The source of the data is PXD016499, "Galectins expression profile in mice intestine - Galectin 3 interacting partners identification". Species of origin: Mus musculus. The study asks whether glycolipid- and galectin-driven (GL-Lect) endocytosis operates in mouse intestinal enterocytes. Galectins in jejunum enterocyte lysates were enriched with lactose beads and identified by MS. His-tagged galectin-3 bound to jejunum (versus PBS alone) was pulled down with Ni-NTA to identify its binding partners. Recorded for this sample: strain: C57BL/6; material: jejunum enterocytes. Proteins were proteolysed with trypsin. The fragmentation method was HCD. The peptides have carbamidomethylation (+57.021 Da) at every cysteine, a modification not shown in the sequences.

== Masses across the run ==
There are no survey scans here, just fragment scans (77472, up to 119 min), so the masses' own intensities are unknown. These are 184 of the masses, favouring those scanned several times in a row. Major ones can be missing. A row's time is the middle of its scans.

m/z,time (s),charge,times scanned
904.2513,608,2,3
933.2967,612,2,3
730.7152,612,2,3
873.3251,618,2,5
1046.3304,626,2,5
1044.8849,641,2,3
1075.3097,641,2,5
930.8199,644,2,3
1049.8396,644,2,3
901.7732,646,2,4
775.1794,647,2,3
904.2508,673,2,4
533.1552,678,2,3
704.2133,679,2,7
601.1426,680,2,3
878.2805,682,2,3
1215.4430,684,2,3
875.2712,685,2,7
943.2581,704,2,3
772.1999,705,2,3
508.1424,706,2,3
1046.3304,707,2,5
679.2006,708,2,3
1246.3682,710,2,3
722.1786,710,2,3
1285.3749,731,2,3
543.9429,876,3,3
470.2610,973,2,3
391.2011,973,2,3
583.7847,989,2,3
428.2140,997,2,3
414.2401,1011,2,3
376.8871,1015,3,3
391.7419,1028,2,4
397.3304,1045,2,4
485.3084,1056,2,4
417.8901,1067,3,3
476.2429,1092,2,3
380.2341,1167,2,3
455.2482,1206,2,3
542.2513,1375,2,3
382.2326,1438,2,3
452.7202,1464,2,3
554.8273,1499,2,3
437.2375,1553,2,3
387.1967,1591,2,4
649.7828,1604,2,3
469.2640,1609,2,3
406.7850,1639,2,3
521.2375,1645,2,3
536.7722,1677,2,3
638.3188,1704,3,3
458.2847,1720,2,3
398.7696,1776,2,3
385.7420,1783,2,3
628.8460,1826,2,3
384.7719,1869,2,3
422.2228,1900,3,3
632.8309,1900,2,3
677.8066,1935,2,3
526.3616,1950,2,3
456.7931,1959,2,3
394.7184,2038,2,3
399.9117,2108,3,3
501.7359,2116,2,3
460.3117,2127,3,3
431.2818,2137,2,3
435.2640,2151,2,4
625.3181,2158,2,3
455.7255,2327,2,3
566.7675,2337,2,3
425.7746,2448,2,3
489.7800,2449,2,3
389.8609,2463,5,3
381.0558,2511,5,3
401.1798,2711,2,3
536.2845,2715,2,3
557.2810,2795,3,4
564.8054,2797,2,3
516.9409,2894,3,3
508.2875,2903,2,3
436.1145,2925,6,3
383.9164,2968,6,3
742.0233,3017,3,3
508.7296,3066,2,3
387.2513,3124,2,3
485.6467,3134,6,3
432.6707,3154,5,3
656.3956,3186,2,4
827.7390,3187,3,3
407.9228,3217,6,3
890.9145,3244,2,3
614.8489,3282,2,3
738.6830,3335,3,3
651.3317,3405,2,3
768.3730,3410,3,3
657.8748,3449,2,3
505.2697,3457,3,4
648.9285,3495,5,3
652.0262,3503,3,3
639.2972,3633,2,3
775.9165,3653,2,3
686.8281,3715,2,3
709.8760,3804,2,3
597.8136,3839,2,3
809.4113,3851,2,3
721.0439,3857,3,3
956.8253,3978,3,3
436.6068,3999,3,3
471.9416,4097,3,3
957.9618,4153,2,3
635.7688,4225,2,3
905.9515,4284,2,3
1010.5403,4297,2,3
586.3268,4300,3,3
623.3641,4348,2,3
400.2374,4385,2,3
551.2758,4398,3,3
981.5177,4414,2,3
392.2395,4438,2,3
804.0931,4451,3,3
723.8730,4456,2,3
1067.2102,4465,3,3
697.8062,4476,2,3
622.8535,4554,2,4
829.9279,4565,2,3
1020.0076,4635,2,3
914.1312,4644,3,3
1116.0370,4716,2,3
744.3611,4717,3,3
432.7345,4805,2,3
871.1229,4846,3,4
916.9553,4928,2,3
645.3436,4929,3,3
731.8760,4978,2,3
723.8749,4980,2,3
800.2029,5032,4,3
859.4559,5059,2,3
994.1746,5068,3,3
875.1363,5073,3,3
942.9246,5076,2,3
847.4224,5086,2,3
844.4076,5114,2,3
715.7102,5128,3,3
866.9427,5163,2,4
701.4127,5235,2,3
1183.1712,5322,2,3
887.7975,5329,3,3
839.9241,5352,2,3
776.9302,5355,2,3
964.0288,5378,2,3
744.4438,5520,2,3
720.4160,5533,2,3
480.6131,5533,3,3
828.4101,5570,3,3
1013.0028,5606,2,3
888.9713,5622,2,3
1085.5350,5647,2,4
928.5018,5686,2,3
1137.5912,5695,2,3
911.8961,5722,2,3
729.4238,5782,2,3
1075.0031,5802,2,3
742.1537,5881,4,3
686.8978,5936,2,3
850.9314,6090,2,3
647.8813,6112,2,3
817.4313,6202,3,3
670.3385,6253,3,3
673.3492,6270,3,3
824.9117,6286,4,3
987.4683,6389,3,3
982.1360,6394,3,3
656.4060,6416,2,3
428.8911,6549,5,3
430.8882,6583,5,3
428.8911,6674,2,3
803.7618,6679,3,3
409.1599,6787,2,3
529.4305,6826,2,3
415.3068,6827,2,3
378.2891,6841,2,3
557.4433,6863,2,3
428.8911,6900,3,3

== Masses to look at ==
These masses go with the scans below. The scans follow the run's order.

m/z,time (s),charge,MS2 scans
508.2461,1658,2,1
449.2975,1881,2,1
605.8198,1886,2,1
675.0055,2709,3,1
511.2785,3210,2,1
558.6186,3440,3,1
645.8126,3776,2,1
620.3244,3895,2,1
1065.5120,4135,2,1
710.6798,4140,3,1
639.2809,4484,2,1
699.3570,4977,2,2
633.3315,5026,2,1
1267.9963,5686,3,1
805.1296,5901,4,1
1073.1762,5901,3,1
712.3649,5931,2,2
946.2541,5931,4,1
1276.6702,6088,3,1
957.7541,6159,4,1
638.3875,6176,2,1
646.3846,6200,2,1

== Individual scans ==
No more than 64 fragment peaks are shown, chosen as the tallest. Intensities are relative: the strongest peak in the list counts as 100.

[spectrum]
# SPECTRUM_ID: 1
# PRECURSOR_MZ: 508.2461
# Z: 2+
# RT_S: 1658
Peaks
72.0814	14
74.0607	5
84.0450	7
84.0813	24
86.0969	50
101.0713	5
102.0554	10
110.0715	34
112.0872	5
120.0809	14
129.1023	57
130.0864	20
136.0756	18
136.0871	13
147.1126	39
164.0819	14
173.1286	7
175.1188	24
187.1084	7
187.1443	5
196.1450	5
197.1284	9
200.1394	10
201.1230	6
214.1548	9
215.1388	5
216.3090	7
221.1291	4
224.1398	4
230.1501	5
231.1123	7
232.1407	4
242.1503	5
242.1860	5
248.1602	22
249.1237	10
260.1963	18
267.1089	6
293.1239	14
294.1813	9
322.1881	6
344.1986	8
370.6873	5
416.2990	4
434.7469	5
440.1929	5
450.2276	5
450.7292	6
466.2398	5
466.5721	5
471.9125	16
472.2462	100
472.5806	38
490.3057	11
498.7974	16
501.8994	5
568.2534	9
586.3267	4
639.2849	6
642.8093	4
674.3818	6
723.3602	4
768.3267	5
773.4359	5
Fragment annotation:
| m/z | ion |
|---|---|
| 147.1126 | y1 +K |
| 248.1602 | y2 +T |
| 723.3602 | y6 |
| 164.0819 | b1 +(+26.02)-H |
| 293.1239 | b2 +E |
| 440.1929 | b3 +F |
| 568.2534 | b4 +Q |
| 639.2849 | b5 +A |
| 768.3267 | b6 +E |
| 129.1023 | y1-H2O |
| 130.0864 | y1-NH3 |
| 230.1501 | y2-H2O |
| 136.0871 | a1 |
| 74.0607 | immonium T |
| 84.0450 | immonium E-H2O |
| 84.0813 | immonium K-NH3 |
| 101.0713 | immonium Q |
| 102.0554 | immonium E |
| 110.0715 | immonium H |
| 120.0809 | immonium F |
Potential peptides: {"(+26.02)-HEFQAETK": "high, 85%"}

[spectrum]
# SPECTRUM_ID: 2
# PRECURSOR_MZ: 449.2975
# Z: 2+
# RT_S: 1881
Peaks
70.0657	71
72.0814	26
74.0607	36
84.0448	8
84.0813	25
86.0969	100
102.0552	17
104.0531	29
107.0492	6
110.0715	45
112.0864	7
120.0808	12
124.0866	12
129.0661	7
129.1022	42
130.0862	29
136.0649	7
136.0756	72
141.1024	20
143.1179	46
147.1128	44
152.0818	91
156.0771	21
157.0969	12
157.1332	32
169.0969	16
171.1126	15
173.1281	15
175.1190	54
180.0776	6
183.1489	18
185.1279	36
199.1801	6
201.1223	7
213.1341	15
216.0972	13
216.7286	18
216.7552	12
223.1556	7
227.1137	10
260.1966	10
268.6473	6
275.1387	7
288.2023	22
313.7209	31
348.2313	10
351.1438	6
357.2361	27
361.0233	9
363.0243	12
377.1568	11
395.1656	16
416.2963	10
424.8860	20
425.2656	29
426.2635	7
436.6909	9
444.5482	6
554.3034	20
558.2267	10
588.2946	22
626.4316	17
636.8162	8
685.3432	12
Fragment annotation:
| m/z | ion |
|---|---|
| 175.1190 | y1 +R |
| 416.2963 | y3 +LK |
| 626.4316 | y5 +PL |
| 313.7209 | y5(2+) |
| 357.2361 | y6(2+) +S |
| 185.1279 | b2 +LA |
| 348.2313 | y6-H2O(2+) |
| 157.1332 | a2 |
| 70.0657 | immonium P |
| 84.0813 | immonium K-NH3 |
| 86.0969 | immonium L/I |
| 112.0864 | immonium R-NH3 |
Potential peptides: {"LASPLLKR": "high, 90%"}

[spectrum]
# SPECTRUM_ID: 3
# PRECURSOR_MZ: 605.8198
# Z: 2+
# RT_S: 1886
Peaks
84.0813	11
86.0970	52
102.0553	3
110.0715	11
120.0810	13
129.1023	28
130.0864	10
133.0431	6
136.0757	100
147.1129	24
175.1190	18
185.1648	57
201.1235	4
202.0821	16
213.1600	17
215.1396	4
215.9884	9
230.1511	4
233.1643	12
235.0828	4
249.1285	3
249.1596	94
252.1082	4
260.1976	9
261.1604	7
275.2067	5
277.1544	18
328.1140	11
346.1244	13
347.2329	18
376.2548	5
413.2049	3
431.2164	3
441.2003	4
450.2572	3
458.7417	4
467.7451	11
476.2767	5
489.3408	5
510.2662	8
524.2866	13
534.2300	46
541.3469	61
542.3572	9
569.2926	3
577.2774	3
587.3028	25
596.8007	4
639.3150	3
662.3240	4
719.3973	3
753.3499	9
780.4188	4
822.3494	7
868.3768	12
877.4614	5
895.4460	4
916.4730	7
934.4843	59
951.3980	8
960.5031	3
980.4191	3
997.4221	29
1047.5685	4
Fragment annotation:
| m/z | ion |
|---|---|
| 147.1129 | y1 +K |
| 275.2067 | y2 +K |
| 376.2548 | y3 +T |
| 489.3408 | y4 +L |
| 719.3973 | y6 +DD |
| 877.4614 | y8 +GT |
| 934.4843 | y9 +G |
| 467.7451 | y9(2+) |
| 1047.5685 | y10 +L |
| 524.2866 | y10(2+) |
| 277.1544 | b2 +YL |
| 129.1023 | y1-H2O |
| 130.0864 | y1-NH3 |
| 916.4730 | y9-H2O |
| 458.7417 | y9-H2O(2+) |
| 249.1596 | a2 |
| 215.1396 | internal LT |
| 230.1511 | internal TK |
| 84.0813 | immonium K-NH3 |
| 86.0970 | immonium L/I |
| 136.0757 | immonium Y |
Potential peptides: {"YLGGTDDLTKK": "very high, 99%"}
Another precursor seems to contribute: LFECSNQTGR/2 at m/z 606.28, with y1 175.1190, b2 261.1604, y6 662.3240, y7 822.3494, y8 951.3980, b8 980.4191

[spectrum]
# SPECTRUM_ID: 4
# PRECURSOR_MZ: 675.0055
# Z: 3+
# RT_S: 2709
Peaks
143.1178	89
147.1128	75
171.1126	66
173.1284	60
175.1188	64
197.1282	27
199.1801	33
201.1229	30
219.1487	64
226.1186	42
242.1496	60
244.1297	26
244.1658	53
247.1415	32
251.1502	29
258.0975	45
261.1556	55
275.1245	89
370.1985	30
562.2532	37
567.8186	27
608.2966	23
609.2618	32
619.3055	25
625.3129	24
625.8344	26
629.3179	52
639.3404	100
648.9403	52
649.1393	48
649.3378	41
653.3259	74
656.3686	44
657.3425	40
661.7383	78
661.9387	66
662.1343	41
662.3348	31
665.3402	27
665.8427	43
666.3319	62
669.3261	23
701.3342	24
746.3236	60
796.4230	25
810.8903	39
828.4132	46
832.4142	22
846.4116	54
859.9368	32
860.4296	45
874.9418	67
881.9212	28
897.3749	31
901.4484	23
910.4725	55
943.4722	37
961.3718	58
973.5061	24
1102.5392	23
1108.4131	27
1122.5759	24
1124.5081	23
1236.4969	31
Fragment annotation:
| m/z | ion |
|---|---|
| 147.1128 | y1 +K |
| 261.1556 | y2 +N |
| 639.3404 | y11(2+) |
| 874.9418 | y15(2+) |
| 943.4722 | y16(2+) +H |
| 629.3179 | y16(3+) |
| 275.1245 | b2 +HH |
| 746.3236 | b6 |
| 608.2966 | b10(2+) |
| 810.8903 | b13(2+) +LYE |
| 846.4116 | b14(2+) +A |
| 881.9212 | b15(2+) +A |
| 244.1297 | y2-NH3 |
| 370.1985 | b3-H2O |
| 669.3261 | prec-NH3(3+) |
Potential peptides: {"HHLQDDVRVDLYEAANK": "very high, 99%"}

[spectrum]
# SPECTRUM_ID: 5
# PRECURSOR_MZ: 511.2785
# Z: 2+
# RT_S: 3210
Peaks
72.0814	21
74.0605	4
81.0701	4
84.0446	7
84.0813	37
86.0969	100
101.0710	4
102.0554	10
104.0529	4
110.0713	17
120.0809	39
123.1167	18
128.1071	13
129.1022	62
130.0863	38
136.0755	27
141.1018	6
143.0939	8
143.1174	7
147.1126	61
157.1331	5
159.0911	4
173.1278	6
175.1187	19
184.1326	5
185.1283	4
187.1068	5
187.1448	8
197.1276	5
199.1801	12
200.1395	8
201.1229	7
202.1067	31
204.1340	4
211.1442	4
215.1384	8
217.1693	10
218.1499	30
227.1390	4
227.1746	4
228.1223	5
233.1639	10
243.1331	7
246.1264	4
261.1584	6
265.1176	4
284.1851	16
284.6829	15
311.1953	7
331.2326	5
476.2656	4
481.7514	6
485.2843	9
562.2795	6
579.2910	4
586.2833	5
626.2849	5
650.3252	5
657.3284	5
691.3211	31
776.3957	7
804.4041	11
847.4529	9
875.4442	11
Fragment annotation:
| m/z | ion |
|---|---|
| 147.1126 | y1 +K |
| 218.1499 | y2 +A |
| 331.2326 | y3 +L |
| 562.2795 | b4 |
| 691.3211 | b5 +E |
| 804.4041 | b6 +L |
| 875.4442 | b7 +A |
| 129.1022 | y1-H2O |
| 130.0863 | y1-NH3 |
| 200.1395 | y2-H2O |
| 201.1229 | y2-NH3 |
| 847.4529 | a7 |
| 74.0605 | immonium T |
| 84.0446 | immonium E-H2O |
| 84.0813 | immonium K-NH3 |
| 86.0969 | immonium L/I |
| 102.0554 | immonium E |
| 104.0529 | immonium M |
| 120.0809 | immonium F |
Potential peptides: {"(+26.02)-RFTMELAK": "low, 55%"}

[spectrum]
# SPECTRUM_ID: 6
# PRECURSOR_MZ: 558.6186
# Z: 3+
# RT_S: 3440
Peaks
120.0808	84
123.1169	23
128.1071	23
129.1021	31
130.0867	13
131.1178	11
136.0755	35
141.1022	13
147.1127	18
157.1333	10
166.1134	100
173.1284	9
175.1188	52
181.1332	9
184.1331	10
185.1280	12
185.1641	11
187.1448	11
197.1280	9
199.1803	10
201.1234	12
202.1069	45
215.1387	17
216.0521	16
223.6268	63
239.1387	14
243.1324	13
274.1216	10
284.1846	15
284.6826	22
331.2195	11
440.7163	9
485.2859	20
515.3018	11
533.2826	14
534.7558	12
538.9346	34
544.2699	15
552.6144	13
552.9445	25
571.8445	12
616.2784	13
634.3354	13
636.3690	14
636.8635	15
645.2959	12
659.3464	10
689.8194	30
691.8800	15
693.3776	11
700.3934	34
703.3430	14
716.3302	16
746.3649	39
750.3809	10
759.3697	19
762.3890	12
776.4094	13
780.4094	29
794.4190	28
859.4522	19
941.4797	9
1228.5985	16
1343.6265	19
Fragment annotation: no ion series assigned
Potential peptides: none found

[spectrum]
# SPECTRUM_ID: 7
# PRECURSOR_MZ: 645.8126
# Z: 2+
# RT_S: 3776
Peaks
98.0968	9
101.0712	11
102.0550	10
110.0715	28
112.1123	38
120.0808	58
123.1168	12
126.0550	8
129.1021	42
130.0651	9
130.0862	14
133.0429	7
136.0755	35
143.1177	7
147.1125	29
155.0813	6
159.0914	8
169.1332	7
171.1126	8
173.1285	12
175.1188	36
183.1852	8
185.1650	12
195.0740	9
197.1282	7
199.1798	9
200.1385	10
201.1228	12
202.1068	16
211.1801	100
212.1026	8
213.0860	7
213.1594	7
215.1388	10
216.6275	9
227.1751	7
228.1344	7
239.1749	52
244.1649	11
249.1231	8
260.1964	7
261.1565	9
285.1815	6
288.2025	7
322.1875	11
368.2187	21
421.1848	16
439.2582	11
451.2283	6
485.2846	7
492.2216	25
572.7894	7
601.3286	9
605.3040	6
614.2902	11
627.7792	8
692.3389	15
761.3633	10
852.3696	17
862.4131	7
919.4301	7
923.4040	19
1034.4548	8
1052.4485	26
Fragment annotation:
| m/z | ion |
|---|---|
| 147.1125 | y1 +K |
| 261.1565 | y2 +N |
| 421.1848 | y3 +C |
| 492.2216 | y4 +A |
| 605.3040 | y5 +I |
| 692.3389 | y6 +S |
| 852.3696 | y7 +C |
| 923.4040 | y8 +A |
| 1052.4485 | y9 +E |
| 239.1749 | b2 +(+26.02)-VL |
| 368.2187 | b3 +E |
| 439.2582 | b4 +A |
| 129.1021 | y1-H2O |
| 130.0862 | y1-NH3 |
| 98.0968 | a1 |
| 211.1801 | a2 |
| 102.0550 | immonium E |
| 133.0429 | immonium C(cam) |
Potential peptides: {"(+26.02)-VLEACSIACNK": "high, 85%"}

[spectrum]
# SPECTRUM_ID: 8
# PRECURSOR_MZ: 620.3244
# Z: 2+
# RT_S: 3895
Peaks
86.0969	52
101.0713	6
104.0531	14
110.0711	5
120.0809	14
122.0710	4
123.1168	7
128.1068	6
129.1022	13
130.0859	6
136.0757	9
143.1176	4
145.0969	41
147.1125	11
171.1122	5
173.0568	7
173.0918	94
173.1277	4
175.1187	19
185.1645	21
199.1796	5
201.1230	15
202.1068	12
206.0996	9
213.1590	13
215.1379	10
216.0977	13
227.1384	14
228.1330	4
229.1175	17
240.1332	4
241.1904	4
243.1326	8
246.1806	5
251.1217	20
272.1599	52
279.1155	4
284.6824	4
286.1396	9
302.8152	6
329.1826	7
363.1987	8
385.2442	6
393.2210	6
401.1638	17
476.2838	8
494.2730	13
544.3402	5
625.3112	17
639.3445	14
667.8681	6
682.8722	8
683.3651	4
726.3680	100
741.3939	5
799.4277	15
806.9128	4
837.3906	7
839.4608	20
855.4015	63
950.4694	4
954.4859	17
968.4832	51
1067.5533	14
Fragment annotation:
| m/z | ion |
|---|---|
| 175.1187 | y1 +R |
| 393.2210 | y3 +AF |
| 494.2730 | y4 +T |
| 625.3112 | y5 +M |
| 855.4015 | y7 +ET |
| 968.4832 | y8 +L |
| 1067.5533 | y9 +V |
| 173.0918 | b2 +TA |
| 272.1599 | b3 +V |
| 385.2442 | b4 +L |
| 837.3906 | y7-H2O |
| 950.4694 | y8-H2O |
| 145.0969 | a2 |
| 143.1176 | internal AV-CO |
| 171.1122 | internal AV |
| 185.1645 | internal VL-CO |
| 213.1590 | internal VL |
| 215.1379 | internal LE-CO |
| 243.1326 | internal LE |
| 86.0969 | immonium L/I |
| 104.0531 | immonium M |
| 120.0809 | immonium F |
Potential peptides: {"TAVLETMTAFR": "very high, 99%"}

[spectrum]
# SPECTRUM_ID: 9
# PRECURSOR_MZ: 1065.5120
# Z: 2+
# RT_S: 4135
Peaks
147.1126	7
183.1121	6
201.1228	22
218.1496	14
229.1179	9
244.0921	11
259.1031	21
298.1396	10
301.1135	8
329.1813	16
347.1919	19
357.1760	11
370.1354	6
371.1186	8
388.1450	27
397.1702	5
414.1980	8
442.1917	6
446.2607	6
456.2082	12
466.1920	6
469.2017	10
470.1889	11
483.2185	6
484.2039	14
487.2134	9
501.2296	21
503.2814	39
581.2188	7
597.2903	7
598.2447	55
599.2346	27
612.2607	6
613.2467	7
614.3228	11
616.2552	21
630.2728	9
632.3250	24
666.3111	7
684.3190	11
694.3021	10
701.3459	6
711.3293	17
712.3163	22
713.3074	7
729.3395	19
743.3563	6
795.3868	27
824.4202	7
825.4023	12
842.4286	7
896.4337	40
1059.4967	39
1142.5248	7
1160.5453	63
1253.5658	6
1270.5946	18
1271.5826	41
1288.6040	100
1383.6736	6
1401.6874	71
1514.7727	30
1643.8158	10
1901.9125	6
Fragment annotation:
| m/z | ion |
|---|---|
| 147.1126 | y1 +K |
| 218.1496 | y2 +A |
| 347.1919 | y3 +E |
| 446.2607 | y4 +V |
| 503.2814 | y5 +G |
| 632.3250 | y6 +E |
| 795.3868 | y7 +Y |
| 896.4337 | y8 +T |
| 1059.4967 | y9 +Y |
| 1160.5453 | y10 +T |
| 1288.6040 | y11 +Q |
| 1401.6874 | y12 +I |
| 701.3459 | y12(2+) |
| 1514.7727 | y13 +L |
| 1643.8158 | y14 +E |
| 1901.9125 | y17 +SGN |
| 229.1179 | b2 +EV |
| 487.2134 | b5 +SGN |
| 616.2552 | b6 +E |
| 729.3395 | b7 +L |
| 842.4286 | b8 +I |
| 329.1813 | y3-H2O |
| 1142.5248 | y10-H2O |
| 1270.5946 | y11-H2O |
| 1271.5826 | y11-NH3 |
| 1383.6736 | y12-H2O |
| 298.1396 | b3-H2O |
| 469.2017 | b5-H2O |
| 470.1889 | b5-NH3 |
| 598.2447 | b6-H2O |
| 599.2346 | b6-NH3 |
| 711.3293 | b7-H2O |
| 712.3163 | b7-NH3 |
| 824.4202 | b8-H2O |
| 825.4023 | b8-NH3 |
| 201.1228 | a2 |
| 244.0921 | internal NE |
| 259.1031 | internal SGN |
| 301.1135 | internal GNE |
| 357.1760 | internal NEL |
| 388.1450 | internal SGNE |
| 414.1980 | internal GNEL |
Potential peptides: {"EVSGNELIQTYTYEGVEAK": "very high, 99%"}

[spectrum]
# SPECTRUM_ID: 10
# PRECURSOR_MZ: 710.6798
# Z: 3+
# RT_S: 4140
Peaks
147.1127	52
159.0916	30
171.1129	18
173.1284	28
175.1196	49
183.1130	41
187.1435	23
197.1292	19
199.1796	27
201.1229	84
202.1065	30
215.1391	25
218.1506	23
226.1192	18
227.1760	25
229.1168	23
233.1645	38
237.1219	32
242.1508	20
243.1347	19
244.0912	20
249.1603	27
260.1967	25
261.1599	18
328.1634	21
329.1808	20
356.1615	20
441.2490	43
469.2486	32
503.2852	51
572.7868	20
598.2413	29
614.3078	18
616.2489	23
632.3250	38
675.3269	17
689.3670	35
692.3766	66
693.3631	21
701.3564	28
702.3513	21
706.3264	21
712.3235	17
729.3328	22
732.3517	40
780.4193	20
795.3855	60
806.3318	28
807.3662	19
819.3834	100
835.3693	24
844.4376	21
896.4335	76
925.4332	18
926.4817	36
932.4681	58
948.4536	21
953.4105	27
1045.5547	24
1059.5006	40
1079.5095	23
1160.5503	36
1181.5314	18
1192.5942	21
Same neutral mass as scan 9, in a different charge state and at about the same time. Shared peaks include that scan's y2, y5, y6, y7, y8, y9, y10 and y12(2+).
Fragment annotation:
| m/z | ion |
|---|---|
| 147.1127 | y1 +K |
| 218.1506 | y2 +A |
| 503.2852 | y5 +GVE |
| 632.3250 | y6 +E |
| 795.3855 | y7 +Y |
| 896.4335 | y8 +T |
| 1059.5006 | y9 +Y |
| 1160.5503 | y10 +T |
| 701.3564 | y12(2+) +IQ |
| 229.1168 | b2 +EV |
| 616.2489 | b6 |
| 729.3328 | b7 +L |
| 329.1808 | y3-H2O |
| 243.1347 | y5-H2O(2+) |
| 614.3078 | y6-H2O |
| 598.2413 | b6-H2O |
| 712.3235 | b7-NH3 |
| 201.1229 | a2 |
Potential peptides: {"EVSGNELIQTYTYEGVEAK": "very high, 99%"}

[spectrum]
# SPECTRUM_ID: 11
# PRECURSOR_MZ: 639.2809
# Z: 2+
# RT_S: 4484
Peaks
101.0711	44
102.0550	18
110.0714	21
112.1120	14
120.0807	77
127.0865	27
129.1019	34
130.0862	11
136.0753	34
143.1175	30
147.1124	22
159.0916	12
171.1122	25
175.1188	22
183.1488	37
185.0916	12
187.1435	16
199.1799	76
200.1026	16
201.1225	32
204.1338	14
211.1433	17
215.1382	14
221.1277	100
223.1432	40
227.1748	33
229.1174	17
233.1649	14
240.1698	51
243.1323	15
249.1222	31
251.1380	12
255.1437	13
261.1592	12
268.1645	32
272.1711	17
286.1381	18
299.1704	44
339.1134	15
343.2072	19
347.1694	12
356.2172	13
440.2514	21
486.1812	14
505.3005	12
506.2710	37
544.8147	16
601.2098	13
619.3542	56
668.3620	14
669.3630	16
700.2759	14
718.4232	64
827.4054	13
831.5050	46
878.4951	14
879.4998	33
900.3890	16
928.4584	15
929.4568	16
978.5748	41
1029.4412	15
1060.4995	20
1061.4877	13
Fragment annotation: no ion series assigned
Potential peptides: no confident match
A peptide near this m/z would explain some peaks: VAQFLVIYAPR/2 at m/z 638.87, with b2 171.1122, y1 175.1188, y2 272.1711, b3 299.1704, y3 343.2072, y4 506.2710, y5 619.3542, y6 718.4232, y7 831.5050, y8 978.5748

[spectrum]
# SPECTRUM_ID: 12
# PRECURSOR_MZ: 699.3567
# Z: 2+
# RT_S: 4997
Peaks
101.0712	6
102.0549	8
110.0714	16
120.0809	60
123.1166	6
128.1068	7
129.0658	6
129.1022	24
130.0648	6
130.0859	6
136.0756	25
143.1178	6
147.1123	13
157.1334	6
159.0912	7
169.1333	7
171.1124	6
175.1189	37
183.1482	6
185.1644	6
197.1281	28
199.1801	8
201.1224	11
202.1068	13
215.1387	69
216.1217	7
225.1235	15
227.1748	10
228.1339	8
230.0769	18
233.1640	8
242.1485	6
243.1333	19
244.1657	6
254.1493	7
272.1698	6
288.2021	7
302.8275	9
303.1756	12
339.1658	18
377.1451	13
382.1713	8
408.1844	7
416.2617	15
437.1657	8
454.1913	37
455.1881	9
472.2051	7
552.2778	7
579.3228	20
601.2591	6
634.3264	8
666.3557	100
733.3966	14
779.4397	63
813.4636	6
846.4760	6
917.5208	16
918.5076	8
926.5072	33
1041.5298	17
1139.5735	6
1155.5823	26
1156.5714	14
Fragment annotation:
| m/z | ion |
|---|---|
| 175.1189 | y1 +R |
| 303.1756 | y2 +Q |
| 416.2617 | y3 +L |
| 579.3228 | y4 +Y |
| 666.3557 | y5 +S |
| 779.4397 | y6 +I |
| 926.5072 | y7 +F |
| 1041.5298 | y8 +D |
| 1155.5823 | y9 +N |
| 243.1333 | b2 +EL |
| 472.2051 | b4 +ND |
| 225.1235 | b2-H2O |
| 339.1658 | b3-H2O |
| 454.1913 | b4-H2O |
| 601.2591 | b5-H2O |
| 102.0549 | a1 |
| 215.1387 | a2 |
| 201.1224 | internal IS |
| 228.1339 | internal LN |
| 230.0769 | internal ND |
| 242.1485 | internal LQ |
| 377.1451 | internal NDF |
| 101.0712 | immonium Q |
| 120.0809 | immonium F |
| 136.0756 | immonium Y |
Potential peptides: {"ELNDFISYLQR": "very high, 99%"}

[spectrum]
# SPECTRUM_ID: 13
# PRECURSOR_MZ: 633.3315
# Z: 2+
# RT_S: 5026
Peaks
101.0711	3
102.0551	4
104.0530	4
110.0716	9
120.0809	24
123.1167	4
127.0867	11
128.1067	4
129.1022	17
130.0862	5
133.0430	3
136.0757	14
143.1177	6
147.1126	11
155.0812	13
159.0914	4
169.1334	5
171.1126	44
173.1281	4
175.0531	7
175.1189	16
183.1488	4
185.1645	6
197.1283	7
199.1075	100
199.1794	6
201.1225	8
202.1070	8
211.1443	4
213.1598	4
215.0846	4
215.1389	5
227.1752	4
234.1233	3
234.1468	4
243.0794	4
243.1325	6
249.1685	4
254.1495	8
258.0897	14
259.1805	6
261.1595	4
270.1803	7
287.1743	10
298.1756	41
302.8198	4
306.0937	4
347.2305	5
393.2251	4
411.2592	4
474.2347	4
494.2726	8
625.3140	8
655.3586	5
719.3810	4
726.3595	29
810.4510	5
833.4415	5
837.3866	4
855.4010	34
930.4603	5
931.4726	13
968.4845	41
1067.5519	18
Against scan 8, the neutral mass is about 26.01 Da heavier. The peaks in common include scan 8's y1, y3, y4, y5, y7, y8 and y9. Shifted by that mass: that scan's b2 to 199.1075, b3 to 298.1756, b4 to 411.2592.
Fragment annotation:
| m/z | ion |
|---|---|
| 175.1189 | y1 +R |
| 393.2251 | y3 +AF |
| 494.2726 | y4 +T |
| 625.3140 | y5 +M |
| 726.3595 | y6 +T |
| 855.4010 | y7 +E |
| 968.4845 | y8 +L |
| 1067.5519 | y9 +V |
| 199.1075 | b2 +(+26.02)-TA |
| 298.1756 | b3 +V |
| 411.2592 | b4 +L |
| 837.3866 | y7-H2O |
| 171.1126 | a2 |
| 270.1803 | a3 |
| 185.1645 | internal VL-CO |
| 213.1598 | internal VL |
| 215.1389 | internal LE-CO |
| 243.1325 | internal LE |
| 102.0551 | immonium E |
| 104.0530 | immonium M |
| 120.0809 | immonium F |
Potential peptides: {"(+26.02)-TAVLETMTAFR": "moderate, 80%"}

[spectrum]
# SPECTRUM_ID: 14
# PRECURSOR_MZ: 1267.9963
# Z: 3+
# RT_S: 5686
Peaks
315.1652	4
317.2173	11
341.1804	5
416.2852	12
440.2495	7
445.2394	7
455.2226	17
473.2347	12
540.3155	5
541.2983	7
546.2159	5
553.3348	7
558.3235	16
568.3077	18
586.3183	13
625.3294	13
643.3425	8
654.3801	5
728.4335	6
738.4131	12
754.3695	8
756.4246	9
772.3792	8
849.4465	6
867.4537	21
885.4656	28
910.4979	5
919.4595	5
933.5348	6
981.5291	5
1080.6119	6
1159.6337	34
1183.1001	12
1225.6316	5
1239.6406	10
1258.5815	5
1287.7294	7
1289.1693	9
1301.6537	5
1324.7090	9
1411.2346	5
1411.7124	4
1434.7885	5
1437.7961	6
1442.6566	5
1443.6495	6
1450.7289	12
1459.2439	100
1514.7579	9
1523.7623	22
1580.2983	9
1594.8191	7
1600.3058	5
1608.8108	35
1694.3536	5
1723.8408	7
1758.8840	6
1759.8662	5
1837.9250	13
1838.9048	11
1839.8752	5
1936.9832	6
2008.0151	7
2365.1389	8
Fragment annotation:
| m/z | ion |
|---|---|
| 317.2173 | y3 +LGK |
| 416.2852 | y4 +V |
| 933.5348 | y8 |
| 1159.6337 | y10 +PE |
| 1287.7294 | y11 +K |
| 1434.7885 | y12 +F |
| 1594.8191 | y13 +C |
| 1723.8408 | y14 +E |
| 1837.9250 | y15 +N |
| 919.4595 | y15(2+) |
| 1936.9832 | y16 +V |
| 2008.0151 | y17 +A |
| 2365.1389 | y20 +TQQ |
| 1183.1001 | y20(2+) |
| 1239.6406 | y21(2+) +I |
| 1289.1693 | y22(2+) +V |
| 1459.2439 | y26(2+) |
| 1523.7623 | y27(2+) +E |
| 1580.2983 | y28(2+) +L |
| 1608.8108 | y29(2+) +G |
| 473.2347 | b6 |
| 586.3183 | b7 +I |
| 643.3425 | b8 +G |
| 756.4246 | b9 +L |
| 885.4656 | b10 +E |
| 1225.6316 | b14 |
| 1324.7090 | b15 +V |
| 1437.7961 | b16 +I |
| 1450.7289 | y26-NH3(2+) |
| 1514.7579 | y27-H2O(2+) |
| 1600.3058 | y29-NH3(2+) |
| 341.1804 | b4-H2O |
| 455.2226 | b6-H2O |
| 568.3077 | b7-H2O |
| 625.3294 | b8-H2O |
| 738.4131 | b9-H2O |
| 867.4537 | b10-H2O |
| 445.2394 | a6 |
| 558.3235 | a7 |
| 728.4335 | a9 |
| 315.1652 | internal SGGI |
| 440.2495 | internal PGSVV |
| 553.3348 | internal PGSVVI |
Potential peptides: {"IGTSGGIGLEPGSVVITQQAVNECFKPEFEQIVLGK": "very high, 99%"}

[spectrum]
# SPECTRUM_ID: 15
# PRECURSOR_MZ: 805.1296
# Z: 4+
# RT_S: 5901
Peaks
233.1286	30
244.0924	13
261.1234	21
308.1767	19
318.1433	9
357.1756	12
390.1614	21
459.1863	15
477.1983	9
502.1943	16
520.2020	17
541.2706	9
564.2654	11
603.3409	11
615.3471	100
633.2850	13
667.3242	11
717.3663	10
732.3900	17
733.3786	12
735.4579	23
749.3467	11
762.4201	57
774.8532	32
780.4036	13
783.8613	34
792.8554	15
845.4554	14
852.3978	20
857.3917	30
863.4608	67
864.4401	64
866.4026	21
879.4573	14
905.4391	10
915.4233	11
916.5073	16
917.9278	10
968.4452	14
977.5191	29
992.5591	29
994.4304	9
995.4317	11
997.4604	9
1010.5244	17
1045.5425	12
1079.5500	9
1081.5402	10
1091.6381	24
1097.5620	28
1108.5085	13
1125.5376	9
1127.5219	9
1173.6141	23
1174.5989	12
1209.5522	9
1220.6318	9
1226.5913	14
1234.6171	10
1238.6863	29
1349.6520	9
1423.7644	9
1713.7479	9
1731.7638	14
Fragment annotation:
| m/z | ion |
|---|---|
| 615.3471 | y5 |
| 308.1767 | y5(2+) |
| 762.4201 | y6 +F |
| 863.4608 | y7 +T |
| 1010.5244 | y8 +F |
| 1097.5620 | y9 +S |
| 1226.5913 | y10 +E |
| 1125.5376 | y19(2+) |
| 968.4452 | b7 |
| 1081.5402 | b8 +L |
| 541.2706 | b8(2+) |
| 749.3467 | b12(2+) |
| 792.8554 | b13(2+) +S |
| 1731.7638 | b14 +F |
| 866.4026 | b14(2+) |
| 845.4554 | y7-H2O |
| 1079.5500 | y9-H2O |
| 852.3978 | y14-NH3(2+) |
| 783.8613 | b13-H2O(2+) |
| 1713.7479 | b14-H2O |
| 857.3917 | b14-H2O(2+) |
| 233.1286 | internal PY-CO |
| 261.1234 | internal PY |
| 477.1983 | internal PYES |
Potential peptides: {"FNVFHWHLVDDSSFPYESFTFPELTR": "high, 90%"}

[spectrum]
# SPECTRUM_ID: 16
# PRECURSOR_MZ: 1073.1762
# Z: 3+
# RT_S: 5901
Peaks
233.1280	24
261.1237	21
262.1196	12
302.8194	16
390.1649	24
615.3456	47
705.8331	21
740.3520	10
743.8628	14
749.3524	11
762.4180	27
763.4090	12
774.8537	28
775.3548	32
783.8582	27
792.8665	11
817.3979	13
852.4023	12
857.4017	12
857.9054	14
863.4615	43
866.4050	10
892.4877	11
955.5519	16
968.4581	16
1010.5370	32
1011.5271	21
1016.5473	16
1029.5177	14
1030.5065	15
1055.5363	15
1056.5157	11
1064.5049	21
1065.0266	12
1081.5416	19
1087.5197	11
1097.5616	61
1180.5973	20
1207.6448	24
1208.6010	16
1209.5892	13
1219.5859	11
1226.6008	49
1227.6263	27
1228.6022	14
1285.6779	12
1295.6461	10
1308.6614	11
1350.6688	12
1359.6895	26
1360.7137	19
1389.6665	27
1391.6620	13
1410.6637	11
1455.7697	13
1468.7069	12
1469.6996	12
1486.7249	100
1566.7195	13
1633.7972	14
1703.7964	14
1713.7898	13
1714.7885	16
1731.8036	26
Same neutral mass as scan 15, at another charge and at about the same time. Recurring here: scan 15's b13(2+), b14(2+), y5, y6, y7, y8, y9 and y10.
Fragment annotation:
| m/z | ion |
|---|---|
| 615.3456 | y5 |
| 762.4180 | y6 +F |
| 863.4615 | y7 +T |
| 1010.5370 | y8 +F |
| 1097.5616 | y9 +S |
| 1226.6008 | y10 +E |
| 1389.6665 | y11 +Y |
| 1486.7249 | y12 +P |
| 743.8628 | y12(2+) |
| 1633.7972 | y13 +F |
| 817.3979 | y13(2+) |
| 262.1196 | b2 +FN |
| 968.4581 | b7 |
| 1081.5416 | b8 +L |
| 1180.5973 | b9 +V |
| 1295.6461 | b10 +D |
| 1410.6637 | b11 +D |
| 705.8331 | b11(2+) |
| 749.3524 | b12(2+) +S |
| 792.8665 | b13(2+) +S |
| 1731.8036 | b14 +F |
| 866.4050 | b14(2+) |
| 1208.6010 | y10-H2O |
| 1209.5892 | y10-NH3 |
| 1468.7069 | y12-H2O |
| 1469.6996 | y12-NH3 |
| 1703.7964 | y14-NH3 |
| 852.4023 | y14-NH3(2+) |
| 1064.5049 | b8-NH3 |
| 740.3520 | b12-H2O(2+) |
| 1566.7195 | b13-H2O |
| 783.8582 | b13-H2O(2+) |
| 1713.7898 | b14-H2O |
| 1714.7885 | b14-NH3 |
| 857.4017 | b14-H2O(2+) |
| 233.1280 | internal PY-CO |
| 261.1237 | internal PY |
| 390.1649 | internal PYE |
| 857.9054 | b14-H2O(2+)+i |
Potential peptides: {"FNVFHWHLVDDSSFPYESFTFPELTR": "very high, 99%"}

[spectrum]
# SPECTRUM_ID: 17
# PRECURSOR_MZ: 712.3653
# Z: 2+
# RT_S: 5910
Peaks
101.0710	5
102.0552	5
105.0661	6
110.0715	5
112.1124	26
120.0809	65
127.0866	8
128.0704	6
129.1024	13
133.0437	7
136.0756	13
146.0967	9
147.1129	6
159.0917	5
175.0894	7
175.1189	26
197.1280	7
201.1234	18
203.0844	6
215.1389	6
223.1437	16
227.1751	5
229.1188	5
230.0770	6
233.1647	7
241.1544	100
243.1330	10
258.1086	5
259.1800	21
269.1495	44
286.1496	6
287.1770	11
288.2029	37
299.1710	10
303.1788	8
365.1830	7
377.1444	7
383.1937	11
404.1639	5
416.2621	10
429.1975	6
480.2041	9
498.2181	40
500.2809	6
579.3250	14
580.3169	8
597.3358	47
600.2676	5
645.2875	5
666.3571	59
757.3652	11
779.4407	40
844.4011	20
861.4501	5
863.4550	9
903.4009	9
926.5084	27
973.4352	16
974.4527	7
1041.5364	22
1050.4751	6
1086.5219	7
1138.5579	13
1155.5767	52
Compared with scan 12, this peptide measures about 26.02 Da heavier. The peaks in common include scan 12's y2, y3, y4, y5, y6, y7, y8 and y9. Moved by the same mass: scan 12's b2 to 269.1495, b4 to 498.2181.
Fragment annotation:
| m/z | ion |
|---|---|
| 175.1189 | y1 +R |
| 303.1788 | y2 +Q |
| 416.2621 | y3 +L |
| 579.3250 | y4 +Y |
| 666.3571 | y5 +S |
| 779.4407 | y6 +I |
| 926.5084 | y7 +F |
| 1041.5364 | y8 +D |
| 1155.5767 | y9 +N |
| 269.1495 | b2 +(+26.02)-EL |
| 383.1937 | b3 +N |
| 498.2181 | b4 +D |
| 645.2875 | b5 +F |
| 286.1496 | y2-NH3 |
| 1138.5579 | y9-NH3 |
| 365.1830 | b3-H2O |
| 480.2041 | b4-H2O |
| 128.0704 | a1 |
| 241.1544 | a2 |
| 201.1234 | internal IS |
| 230.0770 | internal ND |
| 377.1444 | internal NDF |
| 101.0710 | immonium Q |
| 102.0552 | immonium E |
| 120.0809 | immonium F |
| 136.0756 | immonium Y |
Potential peptides: {"(+26.02)-ELNDFISYLQR": "high, 85%"}

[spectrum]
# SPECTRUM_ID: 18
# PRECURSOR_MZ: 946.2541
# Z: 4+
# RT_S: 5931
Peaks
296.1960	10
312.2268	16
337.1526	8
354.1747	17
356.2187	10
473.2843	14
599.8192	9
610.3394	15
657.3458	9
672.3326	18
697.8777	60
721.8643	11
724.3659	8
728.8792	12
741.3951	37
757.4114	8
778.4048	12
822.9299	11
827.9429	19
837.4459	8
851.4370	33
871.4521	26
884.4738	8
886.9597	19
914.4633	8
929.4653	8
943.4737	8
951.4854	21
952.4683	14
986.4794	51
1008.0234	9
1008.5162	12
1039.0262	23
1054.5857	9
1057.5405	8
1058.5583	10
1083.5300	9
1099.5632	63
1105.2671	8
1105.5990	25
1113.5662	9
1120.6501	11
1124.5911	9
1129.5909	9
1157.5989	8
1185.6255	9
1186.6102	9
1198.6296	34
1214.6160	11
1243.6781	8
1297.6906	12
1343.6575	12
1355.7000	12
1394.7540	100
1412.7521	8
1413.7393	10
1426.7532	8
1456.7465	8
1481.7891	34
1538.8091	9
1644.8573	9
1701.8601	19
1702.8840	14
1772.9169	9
Fragment annotation:
| m/z | ion |
|---|---|
| 473.2843 | y4 |
| 610.3394 | y5 +H |
| 757.4114 | y6 +F |
| 871.4521 | y7 +N |
| 986.4794 | y8 +D |
| 1099.5632 | y9 +I |
| 1198.6296 | y10 +V |
| 599.8192 | y10(2+) |
| 1297.6906 | y11 +V |
| 1394.7540 | y12 +P |
| 697.8777 | y12(2+) |
| 1481.7891 | y13 +S |
| 741.3951 | y13(2+) |
| 1644.8573 | y14 +Y |
| 822.9299 | y14(2+) |
| 1701.8601 | y15 +G |
| 851.4370 | y15(2+) |
| 1772.9169 | y16 +A |
| 886.9597 | y16(2+) |
| 951.4854 | y17(2+) +E |
| 1008.0234 | y18(2+) +L |
| 1185.6255 | y21(2+) +LEL |
| 1157.5989 | y33(3+) |
| 312.2268 | b3 +VLV |
| 657.3458 | b14(2+) |
| 1412.7521 | b15 +V |
| 827.9429 | b17(2+) +LE |
| 884.4738 | b18(2+) +L |
| 296.1960 | internal PVV |
| 356.2187 | internal LEL |
| 1008.5162 | y18(2+)+i |
Potential peptides: {"VLVTGGAGYIGSHTVLELLEAGYSPVVIDNFHNAIR": "very high, 99%"}

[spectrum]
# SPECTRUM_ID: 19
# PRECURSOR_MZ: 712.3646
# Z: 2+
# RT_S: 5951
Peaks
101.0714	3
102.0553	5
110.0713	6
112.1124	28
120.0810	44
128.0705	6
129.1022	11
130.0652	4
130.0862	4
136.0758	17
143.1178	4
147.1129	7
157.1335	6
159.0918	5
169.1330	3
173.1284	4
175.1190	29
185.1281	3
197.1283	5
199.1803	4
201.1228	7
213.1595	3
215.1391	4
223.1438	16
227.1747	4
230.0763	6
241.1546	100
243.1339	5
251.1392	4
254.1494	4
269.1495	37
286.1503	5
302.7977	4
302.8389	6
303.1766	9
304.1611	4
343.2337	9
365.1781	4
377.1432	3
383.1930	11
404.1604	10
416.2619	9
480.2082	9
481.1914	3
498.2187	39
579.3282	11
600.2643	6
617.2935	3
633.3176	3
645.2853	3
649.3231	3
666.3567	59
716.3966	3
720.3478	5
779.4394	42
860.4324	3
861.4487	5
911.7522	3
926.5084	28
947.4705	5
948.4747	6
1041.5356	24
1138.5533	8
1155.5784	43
Same precursor as scan 17. Shared peaks include that scan's y2, y3, y4, y5, y6, y7, y8 and y9.
Fragment annotation:
| m/z | ion |
|---|---|
| 175.1190 | y1 +R |
| 303.1766 | y2 +Q |
| 416.2619 | y3 +L |
| 579.3282 | y4 +Y |
| 666.3567 | y5 +S |
| 779.4394 | y6 +I |
| 926.5084 | y7 +F |
| 1041.5356 | y8 +D |
| 1155.5784 | y9 +N |
| 269.1495 | b2 +(+26.02)-EL |
| 383.1930 | b3 +N |
| 498.2187 | b4 +D |
| 645.2853 | b5 +F |
| 286.1503 | y2-NH3 |
| 1138.5533 | y9-NH3 |
| 251.1392 | b2-H2O |
| 365.1781 | b3-H2O |
| 480.2082 | b4-H2O |
| 481.1914 | b4-NH3 |
| 128.0705 | a1 |
| 241.1546 | a2 |
| 617.2935 | a5 |
| 173.1284 | internal IS-CO |
| 201.1228 | internal IS |
| 230.0763 | internal ND |
| 377.1432 | internal NDF |
| 101.0714 | immonium Q |
| 102.0553 | immonium E |
| 120.0810 | immonium F |
| 136.0758 | immonium Y |
Potential peptides: {"(+26.02)-ELNDFISYLQR": "moderate, 80%"}

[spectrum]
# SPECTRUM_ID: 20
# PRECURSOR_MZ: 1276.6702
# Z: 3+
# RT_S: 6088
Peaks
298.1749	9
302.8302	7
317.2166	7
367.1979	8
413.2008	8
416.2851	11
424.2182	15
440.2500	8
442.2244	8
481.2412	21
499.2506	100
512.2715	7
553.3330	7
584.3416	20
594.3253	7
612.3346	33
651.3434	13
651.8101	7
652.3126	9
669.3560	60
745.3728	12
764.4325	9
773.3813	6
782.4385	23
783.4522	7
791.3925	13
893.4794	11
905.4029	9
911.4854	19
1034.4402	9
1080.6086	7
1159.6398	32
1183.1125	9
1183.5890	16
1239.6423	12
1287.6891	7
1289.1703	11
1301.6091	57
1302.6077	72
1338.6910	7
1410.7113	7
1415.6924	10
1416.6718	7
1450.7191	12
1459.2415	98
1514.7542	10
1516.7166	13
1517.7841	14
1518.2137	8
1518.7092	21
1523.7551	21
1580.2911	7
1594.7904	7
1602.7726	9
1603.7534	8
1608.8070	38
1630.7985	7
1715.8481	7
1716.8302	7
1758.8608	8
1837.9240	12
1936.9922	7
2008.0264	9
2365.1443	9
Relative to scan 14, the neutral mass is about 26.02 Da heavier. Recurring here: that scan's y17, y20, y20(2+), y21(2+), y22(2+), y26(2+), y27(2+) and y29(2+). Shifted by that mass: that scan's b6 to 499.2506, b7 to 612.3346, b8 to 669.3560, b9 to 782.4385, b10 to 911.4854.
Fragment annotation:
| m/z | ion |
|---|---|
| 317.2166 | y3 +LGK |
| 416.2851 | y4 +V |
| 1159.6398 | y10 |
| 1837.9240 | y15 |
| 1936.9922 | y16 +V |
| 2008.0264 | y17 +A |
| 2365.1443 | y20 +TQQ |
| 1183.1125 | y20(2+) |
| 1239.6423 | y21(2+) +I |
| 1289.1703 | y22(2+) +V |
| 1338.6910 | y23(2+) +V |
| 1410.7113 | y25(2+) +GS |
| 1459.2415 | y26(2+) +P |
| 1523.7551 | y27(2+) +E |
| 1608.8070 | y29(2+) +GL |
| 298.1749 | b3 +(+26.02)-IGT |
| 442.2244 | b5 +SG |
| 499.2506 | b6 +G |
| 612.3346 | b7 +I |
| 669.3560 | b8 +G |
| 782.4385 | b9 +L |
| 911.4854 | b10 +E |
| 1450.7191 | y26-NH3(2+) |
| 1514.7542 | y27-H2O(2+) |
| 367.1979 | b4-H2O |
| 424.2182 | b5-H2O |
| 481.2412 | b6-H2O |
| 594.3253 | b7-H2O |
| 651.3434 | b8-H2O |
| 764.4325 | b9-H2O |
| 893.4794 | b10-H2O |
| 584.3416 | a7 |
| 440.2500 | internal PGSVV |
| 553.3330 | internal PGSVVI |
Potential peptides: {"(+26.02)-IGTSGGIGLEPGSVVITQQAVNECFKPEFEQIVLGK": "high, 85%"}

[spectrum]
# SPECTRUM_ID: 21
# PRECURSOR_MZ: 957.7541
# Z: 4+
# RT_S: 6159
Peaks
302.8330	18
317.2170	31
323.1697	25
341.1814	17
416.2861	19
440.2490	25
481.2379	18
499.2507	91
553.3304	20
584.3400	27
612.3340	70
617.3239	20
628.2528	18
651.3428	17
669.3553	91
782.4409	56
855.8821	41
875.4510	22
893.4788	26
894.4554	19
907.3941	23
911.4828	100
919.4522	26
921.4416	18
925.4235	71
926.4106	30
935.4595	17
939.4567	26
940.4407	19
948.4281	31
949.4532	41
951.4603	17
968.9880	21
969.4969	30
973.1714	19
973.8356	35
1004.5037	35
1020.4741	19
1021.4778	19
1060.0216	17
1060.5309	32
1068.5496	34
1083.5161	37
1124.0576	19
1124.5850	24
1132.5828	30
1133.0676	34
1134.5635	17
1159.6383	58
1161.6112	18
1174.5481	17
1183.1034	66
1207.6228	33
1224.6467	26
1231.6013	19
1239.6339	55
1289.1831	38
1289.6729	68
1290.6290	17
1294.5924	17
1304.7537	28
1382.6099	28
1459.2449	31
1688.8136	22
Fragment annotation: no ion series assigned
Potential peptides: not identified

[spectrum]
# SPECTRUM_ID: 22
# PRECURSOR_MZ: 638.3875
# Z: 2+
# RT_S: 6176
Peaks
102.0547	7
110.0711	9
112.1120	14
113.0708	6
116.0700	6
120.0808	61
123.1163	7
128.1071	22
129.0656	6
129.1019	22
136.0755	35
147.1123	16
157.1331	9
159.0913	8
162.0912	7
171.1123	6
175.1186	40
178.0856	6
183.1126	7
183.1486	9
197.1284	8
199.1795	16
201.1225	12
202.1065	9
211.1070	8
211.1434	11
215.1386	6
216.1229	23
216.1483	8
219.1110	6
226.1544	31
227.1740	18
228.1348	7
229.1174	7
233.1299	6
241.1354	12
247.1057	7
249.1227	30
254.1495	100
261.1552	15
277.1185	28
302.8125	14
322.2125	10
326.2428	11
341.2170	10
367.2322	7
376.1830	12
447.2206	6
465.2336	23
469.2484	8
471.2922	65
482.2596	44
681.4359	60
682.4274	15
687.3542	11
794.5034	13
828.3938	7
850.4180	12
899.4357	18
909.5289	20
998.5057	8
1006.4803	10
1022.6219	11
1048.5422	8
Fragment annotation:
| m/z | ion |
|---|---|
| 147.1123 | y1 +K |
| 261.1552 | y3 +GG |
| 471.2922 | y5 +PL |
| 341.2170 | y7(2+) +PL |
| 794.5034 | y8 +I |
| 1022.6219 | y10 +ID |
| 254.1495 | b2 +(+26.02)-IN |
| 367.2322 | b3 +I |
| 482.2596 | b4 +D |
| 129.1019 | y1-H2O |
| 465.2336 | b4-NH3 |
| 112.1120 | a1 |
| 226.1544 | a2 |
| 228.1348 | internal LGG |
Potential peptides: {"(+26.02)-INIDIPLPLGGK": "high, 85%"}

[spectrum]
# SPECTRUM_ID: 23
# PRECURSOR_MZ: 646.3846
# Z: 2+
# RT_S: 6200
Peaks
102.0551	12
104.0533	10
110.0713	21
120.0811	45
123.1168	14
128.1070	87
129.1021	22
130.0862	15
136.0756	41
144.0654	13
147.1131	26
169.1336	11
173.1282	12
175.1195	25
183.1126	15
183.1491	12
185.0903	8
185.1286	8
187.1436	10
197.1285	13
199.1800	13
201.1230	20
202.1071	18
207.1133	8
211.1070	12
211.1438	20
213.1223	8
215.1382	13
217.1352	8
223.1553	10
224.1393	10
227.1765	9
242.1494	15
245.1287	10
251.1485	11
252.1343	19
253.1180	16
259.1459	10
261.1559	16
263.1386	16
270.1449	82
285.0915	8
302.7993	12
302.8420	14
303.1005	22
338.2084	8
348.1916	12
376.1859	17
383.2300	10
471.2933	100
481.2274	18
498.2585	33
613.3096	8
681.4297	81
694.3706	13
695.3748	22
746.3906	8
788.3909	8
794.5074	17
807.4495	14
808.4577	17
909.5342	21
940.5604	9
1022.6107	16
Compared with scan 22, the neutral mass is about 15.99 Da heavier. Recurring here: scan 22's y1, y3, y5 and y8. Moved by the same mass: scan 22's b2 to 270.1449, b3 to 383.2300, b4 to 498.2585.
Fragment annotation:
| m/z | ion |
|---|---|
| 147.1131 | y1 +K |
| 261.1559 | y3 +GG |
| 471.2933 | y5 +PL |
| 681.4297 | y7 +PL |
| 794.5074 | y8 +I |
| 909.5342 | y9 +D |
| 270.1449 | b2 +(+42.01)-IN |
| 383.2300 | b3 +I |
| 498.2585 | b4 +D |
| 129.1021 | y1-H2O |
| 130.0862 | y1-NH3 |
| 252.1343 | b2-H2O |
| 253.1180 | b2-NH3 |
| 481.2274 | b4-NH3 |
| 128.1070 | a1 |
| 242.1494 | a2 |
| 183.1491 | internal IP-CO |
| 211.1438 | internal IP |
Potential peptides: {"(+42.01)-INIDIPLPLGGK": "moderate, 65%"}

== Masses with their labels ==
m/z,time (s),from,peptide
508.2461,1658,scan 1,(+26.02)-HEFQAETK
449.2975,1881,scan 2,LASPLLKR
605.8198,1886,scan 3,YLGGTDDLTKK
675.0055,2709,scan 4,HHLQDDVRVDLYEAANK
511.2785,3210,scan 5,(+26.02)-RFTMELAK (uncertain)
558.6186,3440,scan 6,no label
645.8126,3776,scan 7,(+26.02)-VLEACSIACNK
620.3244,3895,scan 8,TAVLETMTAFR
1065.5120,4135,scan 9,EVSGNELIQTYTYEGVEAK
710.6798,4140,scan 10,EVSGNELIQTYTYEGVEAK
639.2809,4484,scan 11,no label
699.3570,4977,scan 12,ELNDFISYLQR
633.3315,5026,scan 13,(+26.02)-TAVLETMTAFR (uncertain)
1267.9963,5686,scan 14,IGTSGGIGLEPGSVVITQQAVNECFKPEFEQIVLGK
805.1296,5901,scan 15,FNVFHWHLVDDSSFPYESFTFPELTR
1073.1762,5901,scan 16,FNVFHWHLVDDSSFPYESFTFPELTR
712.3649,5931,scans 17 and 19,(+26.02)-ELNDFISYLQR
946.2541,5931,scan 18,VLVTGGAGYIGSHTVLELLEAGYSPVVIDNFHNAIR
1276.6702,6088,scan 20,(+26.02)-IGTSGGIGLEPGSVVITQQAVNECFKPEFEQIVLGK
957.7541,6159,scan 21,no label
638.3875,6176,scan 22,(+26.02)-INIDIPLPLGGK
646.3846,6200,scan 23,(+42.01)-INIDIPLPLGGK (uncertain)